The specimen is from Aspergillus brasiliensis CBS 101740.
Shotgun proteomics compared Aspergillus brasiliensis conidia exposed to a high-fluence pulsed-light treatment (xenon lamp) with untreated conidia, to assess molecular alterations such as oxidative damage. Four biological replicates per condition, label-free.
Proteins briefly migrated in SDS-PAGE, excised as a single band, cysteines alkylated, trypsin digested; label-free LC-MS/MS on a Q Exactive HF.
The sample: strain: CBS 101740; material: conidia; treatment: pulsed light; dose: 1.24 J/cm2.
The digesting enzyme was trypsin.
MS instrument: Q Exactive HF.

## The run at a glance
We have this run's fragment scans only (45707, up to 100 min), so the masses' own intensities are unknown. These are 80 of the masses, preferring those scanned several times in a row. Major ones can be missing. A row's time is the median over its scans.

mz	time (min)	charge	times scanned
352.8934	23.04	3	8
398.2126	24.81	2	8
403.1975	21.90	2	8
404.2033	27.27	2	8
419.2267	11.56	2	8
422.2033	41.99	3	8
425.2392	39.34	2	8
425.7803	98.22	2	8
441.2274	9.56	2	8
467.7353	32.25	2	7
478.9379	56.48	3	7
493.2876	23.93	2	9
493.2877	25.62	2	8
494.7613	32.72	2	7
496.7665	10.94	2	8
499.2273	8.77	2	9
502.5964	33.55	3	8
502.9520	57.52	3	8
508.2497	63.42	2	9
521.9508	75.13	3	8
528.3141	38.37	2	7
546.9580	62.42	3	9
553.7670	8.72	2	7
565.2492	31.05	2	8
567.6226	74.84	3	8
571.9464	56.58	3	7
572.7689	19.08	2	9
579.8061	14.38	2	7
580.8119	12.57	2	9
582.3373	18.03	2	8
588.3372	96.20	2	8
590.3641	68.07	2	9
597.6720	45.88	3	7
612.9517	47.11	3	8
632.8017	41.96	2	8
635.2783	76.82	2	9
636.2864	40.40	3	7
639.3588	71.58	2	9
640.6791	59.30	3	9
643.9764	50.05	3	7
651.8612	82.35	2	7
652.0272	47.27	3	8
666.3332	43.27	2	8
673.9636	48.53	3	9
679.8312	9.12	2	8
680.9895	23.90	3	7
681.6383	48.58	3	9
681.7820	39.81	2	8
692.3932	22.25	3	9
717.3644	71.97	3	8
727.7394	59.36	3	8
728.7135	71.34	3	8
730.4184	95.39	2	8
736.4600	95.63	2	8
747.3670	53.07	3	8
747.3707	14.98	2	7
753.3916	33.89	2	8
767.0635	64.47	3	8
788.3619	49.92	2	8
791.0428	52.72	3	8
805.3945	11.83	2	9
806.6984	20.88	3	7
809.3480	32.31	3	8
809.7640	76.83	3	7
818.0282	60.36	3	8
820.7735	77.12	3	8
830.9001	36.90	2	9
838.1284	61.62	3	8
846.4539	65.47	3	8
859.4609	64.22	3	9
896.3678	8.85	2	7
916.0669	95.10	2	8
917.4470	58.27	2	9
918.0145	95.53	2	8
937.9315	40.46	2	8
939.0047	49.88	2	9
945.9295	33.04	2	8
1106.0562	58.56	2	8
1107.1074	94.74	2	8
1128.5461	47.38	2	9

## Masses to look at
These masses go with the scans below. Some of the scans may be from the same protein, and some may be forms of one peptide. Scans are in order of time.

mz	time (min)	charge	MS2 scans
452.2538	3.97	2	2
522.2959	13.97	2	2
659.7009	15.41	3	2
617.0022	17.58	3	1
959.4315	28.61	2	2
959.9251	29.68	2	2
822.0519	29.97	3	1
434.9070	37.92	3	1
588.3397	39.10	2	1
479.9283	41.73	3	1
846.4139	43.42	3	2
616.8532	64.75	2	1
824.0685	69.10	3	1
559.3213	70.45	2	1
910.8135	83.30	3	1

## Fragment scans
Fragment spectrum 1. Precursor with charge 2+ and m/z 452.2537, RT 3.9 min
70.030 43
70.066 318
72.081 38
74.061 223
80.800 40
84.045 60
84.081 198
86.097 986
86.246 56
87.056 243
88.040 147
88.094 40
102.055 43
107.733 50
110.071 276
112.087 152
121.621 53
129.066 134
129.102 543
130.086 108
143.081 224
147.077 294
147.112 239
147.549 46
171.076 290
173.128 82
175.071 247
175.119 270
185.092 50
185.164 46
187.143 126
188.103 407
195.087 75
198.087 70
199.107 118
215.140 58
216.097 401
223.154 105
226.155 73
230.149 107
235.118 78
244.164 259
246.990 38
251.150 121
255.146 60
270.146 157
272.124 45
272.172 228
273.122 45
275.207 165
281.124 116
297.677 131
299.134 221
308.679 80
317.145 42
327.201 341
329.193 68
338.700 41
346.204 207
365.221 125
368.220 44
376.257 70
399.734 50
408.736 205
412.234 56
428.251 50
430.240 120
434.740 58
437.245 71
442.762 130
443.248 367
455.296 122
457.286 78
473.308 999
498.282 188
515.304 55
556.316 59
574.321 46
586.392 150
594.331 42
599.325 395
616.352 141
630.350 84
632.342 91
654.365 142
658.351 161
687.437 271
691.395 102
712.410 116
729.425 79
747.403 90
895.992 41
Annotated peaks: 70.066 imm P | 74.061 imm T | 86.097 imm L/I | 112.087 imm R-NH3 | 147.077 a2 | 175.071 b2 | 175.119 y1 | 255.146 y2-NH3 | 270.146 b3-H2O | 272.172 y2 | 308.679 y5^2 | 365.221 y6^2 | 399.734 y7-H2O^2 | 408.736 y7^2 | 443.248 precursor-H2O^2 | 498.282 y4-NH3 | 515.304 y4 | 599.325 y5-NH3 | 616.352 y5 | 632.342 b6 | 712.410 y6-NH3
Peptide: SSLTSRPR - near certain, 99%
Protein: Sphingolipid long chain base-responsive protein LSP1 (ASPBRDRAFT_25232, A0A1L9V0Y8)

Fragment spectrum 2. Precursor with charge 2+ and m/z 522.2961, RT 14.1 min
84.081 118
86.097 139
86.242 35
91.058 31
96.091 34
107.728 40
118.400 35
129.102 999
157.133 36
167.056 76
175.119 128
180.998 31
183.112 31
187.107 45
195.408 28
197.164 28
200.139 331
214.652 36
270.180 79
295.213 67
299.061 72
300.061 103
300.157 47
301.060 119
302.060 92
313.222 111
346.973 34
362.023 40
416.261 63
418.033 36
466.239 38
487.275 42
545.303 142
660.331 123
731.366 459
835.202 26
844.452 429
Annotated peaks: 84.081 imm K-NH3 | 86.097 imm L/I | 175.119 y1 | 183.112 b2-NH3 | 200.139 b2 | 295.213 b3-H2O | 300.157 int IAD | 313.222 b3 | 416.261 y3 | 545.303 y4 | 660.331 y5 | 731.366 y6 | 844.452 y7
Peptide: AKIADEIQR - near certain, 99%
Protein: Sphingolipid long chain base-responsive protein LSP1 (ASPBRDRAFT_25232, A0A1L9V0Y8)

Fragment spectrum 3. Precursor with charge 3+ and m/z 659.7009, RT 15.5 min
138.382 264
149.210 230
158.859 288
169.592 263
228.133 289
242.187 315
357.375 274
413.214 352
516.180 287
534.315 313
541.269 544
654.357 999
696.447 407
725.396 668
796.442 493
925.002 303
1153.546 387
Annotated peaks: 228.133 int LN | 242.187 b2 | 413.214 y3 | 534.315 b9^2 | 541.269 y5 | 654.357 y6 | 696.447 b6 | 725.396 y7 | 796.442 y8 | 925.002 y17^2
Peptide: KLNQVIKNENAAIGAHEK - near certain, 99%
Protein: Sphingolipid long chain base-responsive protein LSP1 (ASPBRDRAFT_25232, A0A1L9V0Y8)

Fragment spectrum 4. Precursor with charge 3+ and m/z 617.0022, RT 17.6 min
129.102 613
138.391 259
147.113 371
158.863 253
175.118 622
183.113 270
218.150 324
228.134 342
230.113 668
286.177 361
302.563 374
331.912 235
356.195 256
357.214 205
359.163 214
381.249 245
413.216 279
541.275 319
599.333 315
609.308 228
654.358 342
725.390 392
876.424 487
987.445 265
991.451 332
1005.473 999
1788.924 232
Relative to scan 3, the neutral mass is about 128.10 Da lighter. The peaks in common include that scan's y3, y5, y6 and y7.
Annotated peaks: 129.102 y1-H2O | 147.113 y1 | 228.134 b2 | 356.195 b3 | 413.216 y3 | 541.275 y5 | 654.358 y6 | 725.390 y7
Peptide: LNQVIKNENAAIGAHEK - very likely, 90%
Protein: Sphingolipid long chain base-responsive protein LSP1 (ASPBRDRAFT_25232, A0A1L9V0Y8)

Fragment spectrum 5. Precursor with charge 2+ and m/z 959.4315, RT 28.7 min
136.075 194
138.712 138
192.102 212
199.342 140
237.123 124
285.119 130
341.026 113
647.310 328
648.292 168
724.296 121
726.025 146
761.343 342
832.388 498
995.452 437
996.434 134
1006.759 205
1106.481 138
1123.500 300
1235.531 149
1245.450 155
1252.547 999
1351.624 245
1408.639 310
Annotated peaks: 136.075 imm Y | 237.123 a2 | 647.310 y6 | 648.292 b7-H2O | 761.343 y7 | 832.388 y8 | 995.452 y9 | 1106.481 y10-NH3 | 1123.500 y10 | 1235.531 y11-NH3 | 1252.547 y11 | 1351.624 y12 | 1408.639 y13
Peptide: YTSGTGVEQYANGTGQER - very likely, 90%
Protein: Sphingolipid long chain base-responsive protein LSP1 (ASPBRDRAFT_25232, A0A1L9V0Y8)

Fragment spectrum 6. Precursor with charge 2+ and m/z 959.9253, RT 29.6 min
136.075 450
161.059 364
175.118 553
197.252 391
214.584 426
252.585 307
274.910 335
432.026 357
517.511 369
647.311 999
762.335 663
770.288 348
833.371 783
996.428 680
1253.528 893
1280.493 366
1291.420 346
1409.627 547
Relative to scan 5, the neutral mass is about 0.99 Da heavier. The peaks in common include that scan's y6. Moved by the same mass: scan 5's y7 to 762.335, y8 to 833.371, y9 to 996.428, y11 to 1253.528, y13 to 1409.627.
Annotated peaks: 136.075 imm Y | 175.118 y1 | 647.311 y6 | 762.335 y7 | 833.371 y8 | 996.428 y9 | 1253.528 y11 | 1409.627 y13
Peptide: YTSGTGVEQYAN[+0.9840]GTGQER - very likely, 90%
Protein: Sphingolipid long chain base-responsive protein LSP1 (ASPBRDRAFT_25232, A0A1L9V0Y8)

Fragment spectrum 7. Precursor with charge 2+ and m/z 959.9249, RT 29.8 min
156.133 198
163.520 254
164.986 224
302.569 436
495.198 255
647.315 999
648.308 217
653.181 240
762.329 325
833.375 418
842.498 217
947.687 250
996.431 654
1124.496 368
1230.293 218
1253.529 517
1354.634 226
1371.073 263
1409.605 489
Same precursor as scan 6 and at about the same time. The peaks in common include scan 6's y6, y7, y8, y9, y11 and y13.
Annotated peaks: 647.315 y6 | 648.308 b7-H2O | 762.329 y7 | 833.375 y8 | 996.431 y9 | 1124.496 y10 | 1253.529 y11 | 1409.605 y13
Peptide: YTSGTGVEQYAN[+0.9840]GTGQER - very likely, 90%
Protein: Sphingolipid long chain base-responsive protein LSP1 (ASPBRDRAFT_25232, A0A1L9V0Y8)

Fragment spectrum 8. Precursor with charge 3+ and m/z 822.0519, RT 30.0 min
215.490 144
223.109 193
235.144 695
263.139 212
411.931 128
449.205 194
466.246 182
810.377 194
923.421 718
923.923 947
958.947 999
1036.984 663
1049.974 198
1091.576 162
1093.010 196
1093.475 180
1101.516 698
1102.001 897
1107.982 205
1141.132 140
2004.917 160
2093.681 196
Annotated peaks: 235.144 a2 | 263.139 b2 | 449.205 b4 | 466.246 y4 | 810.377 y14^2 | 923.421 y16^2 | 923.923 y16^2 M+1 | 958.947 y17^2 | 1036.984 y19^2 | 1093.010 y20-NH3^2 | 1093.475 b10-H2O | 1101.516 y20^2 | 1107.982 b20-H2O^2
Peptide: YVEGVAPEEHVDRSATEEYAGR - very likely, 90%
Protein: Sphingolipid long chain base-responsive protein LSP1 (ASPBRDRAFT_25232, A0A1L9V0Y8)

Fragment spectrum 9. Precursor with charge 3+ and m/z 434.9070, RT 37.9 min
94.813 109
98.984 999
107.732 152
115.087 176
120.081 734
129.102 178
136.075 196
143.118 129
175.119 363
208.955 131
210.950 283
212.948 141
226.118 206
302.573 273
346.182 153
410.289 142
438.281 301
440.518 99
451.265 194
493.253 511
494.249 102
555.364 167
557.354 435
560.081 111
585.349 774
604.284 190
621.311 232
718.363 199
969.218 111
Annotated peaks: 120.081 imm F | 175.119 y1 | 226.118 int PQ | 346.182 y3 | 410.289 a4 | 438.281 b4 | 493.253 y4 | 557.354 a5 | 585.349 b5 | 604.284 y5-NH3 | 621.311 y5 | 718.363 y6
Peptide: IRPAFPQFGNR - near certain, 99%
Protein: Uncharacterized protein (ASPBRDRAFT_28861, A0A1L9UPP3)

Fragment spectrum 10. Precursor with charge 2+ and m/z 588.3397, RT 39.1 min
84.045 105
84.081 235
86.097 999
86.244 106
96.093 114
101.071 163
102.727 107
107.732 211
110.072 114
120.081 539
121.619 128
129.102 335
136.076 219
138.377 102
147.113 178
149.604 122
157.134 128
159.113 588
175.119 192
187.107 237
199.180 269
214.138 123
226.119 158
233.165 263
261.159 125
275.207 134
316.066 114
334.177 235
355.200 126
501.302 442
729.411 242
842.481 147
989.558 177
Annotated peaks: 84.045 imm E-H2O | 84.081 imm K-NH3 | 86.097 imm L/I | 120.081 imm F | 129.102 y1-H2O | 147.113 y1 | 159.113 a2 | 187.107 b2 | 233.165 int FI-CO | 261.159 int FI | 275.207 y2 | 334.177 b3 | 501.302 y4 | 729.411 y6 | 989.558 y8
Peptide: SVFIIDPEKK - near certain, 99%
Protein: Thioredoxin domain-containing protein (ASPBRDRAFT_112203, A0A1L9V2A2)

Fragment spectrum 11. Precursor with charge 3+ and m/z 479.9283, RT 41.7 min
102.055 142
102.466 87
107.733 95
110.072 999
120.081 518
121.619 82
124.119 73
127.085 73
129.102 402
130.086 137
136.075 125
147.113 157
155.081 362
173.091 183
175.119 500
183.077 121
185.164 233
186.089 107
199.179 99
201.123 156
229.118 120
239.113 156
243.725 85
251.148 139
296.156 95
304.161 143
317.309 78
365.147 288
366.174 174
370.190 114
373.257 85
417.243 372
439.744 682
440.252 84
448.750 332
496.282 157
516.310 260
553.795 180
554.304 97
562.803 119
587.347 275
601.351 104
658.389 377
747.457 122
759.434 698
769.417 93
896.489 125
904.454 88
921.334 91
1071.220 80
Annotated peaks: 102.055 a1 | 110.072 imm H | 173.091 a2 | 175.119 y1 | 183.077 b2-H2O | 201.123 int LD-CO | 229.118 int LD | 239.113 int HT | 251.148 int IH | 296.156 b3-H2O | 304.161 y2 | 366.174 int DIH | 417.243 y3 | 439.744 y8-H2O^2 | 448.750 y8^2 | 496.282 y9-H2O^2 | 516.310 y4 | 553.795 y10-H2O^2 | 562.803 y10^2 | 587.347 y5 | 658.389 y6 | 759.434 y7 | 896.489 y8 | 904.454 b9-H2O
Peptide: EALDIHTAAVIER - near certain, 99%
Protein: Sphingolipid long chain base-responsive protein LSP1 (ASPBRDRAFT_25232, A0A1L9V0Y8)

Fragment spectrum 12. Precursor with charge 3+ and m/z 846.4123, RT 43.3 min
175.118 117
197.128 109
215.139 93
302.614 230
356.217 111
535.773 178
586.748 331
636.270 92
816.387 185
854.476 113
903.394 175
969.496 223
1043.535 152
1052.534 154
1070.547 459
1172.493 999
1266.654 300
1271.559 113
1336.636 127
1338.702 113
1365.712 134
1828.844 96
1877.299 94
Annotated peaks: 175.118 y1 | 197.128 int PV | 535.773 b9^2 | 586.748 y10^2 | 854.476 b7 | 903.394 y7 | 969.496 b8 | 1052.534 b9-H2O | 1070.547 b9 | 1172.493 y10 | 1266.654 b11 | 1271.559 y11 | 1365.712 b12
Peptide: RVLEQLDDTPVVPGDSPHEYDR - very likely, 90%
Protein: Sphingolipid long chain base-responsive protein LSP1 (ASPBRDRAFT_25232, A0A1L9V0Y8)

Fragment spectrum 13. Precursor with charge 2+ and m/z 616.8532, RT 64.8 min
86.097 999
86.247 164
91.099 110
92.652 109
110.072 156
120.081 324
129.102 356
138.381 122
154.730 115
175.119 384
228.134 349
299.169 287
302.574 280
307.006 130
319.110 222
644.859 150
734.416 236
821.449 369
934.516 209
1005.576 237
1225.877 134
Annotated peaks: 86.097 imm L/I | 120.081 imm F | 175.119 y1 | 228.134 b2 | 299.169 b3 | 734.416 y6 | 821.449 y7 | 1005.576 y9
Peptide: INALSPFTLTR - near certain, 99%
Protein: Uncharacterized protein (ASPBRDRAFT_162311, A0A1L9U6D2)

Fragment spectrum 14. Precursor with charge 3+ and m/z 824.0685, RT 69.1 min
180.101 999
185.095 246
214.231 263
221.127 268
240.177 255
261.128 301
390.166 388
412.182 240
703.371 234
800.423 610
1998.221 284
Annotated peaks: 261.128 b2 | 390.166 b3 | 703.371 y5 | 800.423 y6
Peptide: LM[+15.9949]ELSGDAAGDILDNHPWLQEK with an M+2 precursor - toss-up, 60%
Protein: Uncharacterized protein (ASPBRDRAFT_45414, A0A1L9UEI2), if the peptide is right

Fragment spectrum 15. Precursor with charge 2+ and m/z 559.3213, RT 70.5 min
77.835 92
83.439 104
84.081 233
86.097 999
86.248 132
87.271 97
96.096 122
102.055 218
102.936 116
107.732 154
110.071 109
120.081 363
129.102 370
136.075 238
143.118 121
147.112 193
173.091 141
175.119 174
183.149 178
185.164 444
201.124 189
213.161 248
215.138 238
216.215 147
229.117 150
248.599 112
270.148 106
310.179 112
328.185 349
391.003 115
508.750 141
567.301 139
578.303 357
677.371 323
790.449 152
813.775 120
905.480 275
Annotated peaks: 86.097 imm L/I | 120.081 imm F | 175.119 y1 | 185.164 a2 | 201.124 int LD-CO | 213.161 b2 | 229.117 int LD | 310.179 b3-H2O | 328.185 b3 | 578.303 y5 | 677.371 y6 | 790.449 y7 | 905.480 y8
Peptide: VLDLVAAFNR - near certain, 99%
Protein: Interferon-related developmental regulator N-terminal domain-containing protein (ASPBRDRAFT_25938, A0A1L9V333)

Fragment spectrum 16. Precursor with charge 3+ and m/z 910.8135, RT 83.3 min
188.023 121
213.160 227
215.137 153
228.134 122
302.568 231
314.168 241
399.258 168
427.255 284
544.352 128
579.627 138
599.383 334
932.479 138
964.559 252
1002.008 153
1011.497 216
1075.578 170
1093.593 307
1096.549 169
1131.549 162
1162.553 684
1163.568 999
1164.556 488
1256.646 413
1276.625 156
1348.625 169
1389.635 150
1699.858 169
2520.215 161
Annotated peaks: 314.168 b3 | 399.258 a4 | 427.255 b4 | 599.383 y5 | 964.559 y8 | 1002.008 b18^2 | 1075.578 y9-H2O | 1093.593 y9 | 1256.646 y10 | 1699.858 y14
Peptide: AIELLAVSAYDNTIYEHVEPLLTR - very likely, 90%
Protein: Interferon-related developmental regulator N-terminal domain-containing protein (ASPBRDRAFT_25938, A0A1L9V333)

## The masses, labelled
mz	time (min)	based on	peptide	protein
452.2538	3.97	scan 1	SSLTSRPR	Sphingolipid long chain base-responsive protein LSP1 (A0A1L9V0Y8)
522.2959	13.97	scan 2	AKIADEIQR	Sphingolipid long chain base-responsive protein LSP1 (A0A1L9V0Y8)
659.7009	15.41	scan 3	KLNQVIKNENAAIGAHEK	Sphingolipid long chain base-responsive protein LSP1 (A0A1L9V0Y8)
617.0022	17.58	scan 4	LNQVIKNENAAIGAHEK	Sphingolipid long chain base-responsive protein LSP1 (A0A1L9V0Y8)
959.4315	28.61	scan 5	YTSGTGVEQYANGTGQER	Sphingolipid long chain base-responsive protein LSP1 (A0A1L9V0Y8)
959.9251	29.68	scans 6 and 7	YTSGTGVEQYAN[+0.9840]GTGQER	Sphingolipid long chain base-responsive protein LSP1 (A0A1L9V0Y8)
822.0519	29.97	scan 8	YVEGVAPEEHVDRSATEEYAGR	Sphingolipid long chain base-responsive protein LSP1 (A0A1L9V0Y8)
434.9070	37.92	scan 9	IRPAFPQFGNR	Uncharacterized protein (A0A1L9UPP3)
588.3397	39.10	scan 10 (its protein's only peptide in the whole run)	SVFIIDPEKK	Thioredoxin domain-containing protein (A0A1L9V2A2) (rests on one peptide)
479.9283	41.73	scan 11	EALDIHTAAVIER	Sphingolipid long chain base-responsive protein LSP1 (A0A1L9V0Y8)
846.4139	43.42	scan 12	RVLEQLDDTPVVPGDSPHEYDR	Sphingolipid long chain base-responsive protein LSP1 (A0A1L9V0Y8)
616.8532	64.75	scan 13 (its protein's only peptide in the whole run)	INALSPFTLTR	Uncharacterized protein (A0A1L9U6D2) (rests on one peptide)
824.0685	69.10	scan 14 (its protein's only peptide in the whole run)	LM[+15.9949]ELSGDAAGDILDNHPWLQEK with an M+2 precursor (uncertain)	Uncharacterized protein (A0A1L9UEI2), if the peptide is right (rests on one peptide)
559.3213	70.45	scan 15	VLDLVAAFNR	Interferon-related developmental regulator N-terminal domain-containing protein (A0A1L9V333)
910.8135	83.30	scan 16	AIELLAVSAYDNTIYEHVEPLLTR	Interferon-related developmental regulator N-terminal domain-containing protein (A0A1L9V333)

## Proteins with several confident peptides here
- Scans 1, 2, 3, 4, 5, 6, 7, 8, 11 and 12: 8 peptides of Sphingolipid long chain base-responsive protein LSP1 (ASPBRDRAFT_25232, A0A1L9V0Y8). These scans cover residues 386-393, 410-427, 501-509, 551-563, 576-597, 679-696 and 741-762 of its 898 residues.
- Scans 15 and 16: 2 peptides of Interferon-related developmental regulator N-terminal domain-containing protein (ASPBRDRAFT_25938, A0A1L9V333). These scans cover residues 128-137 and 154-177 of its 479 residues.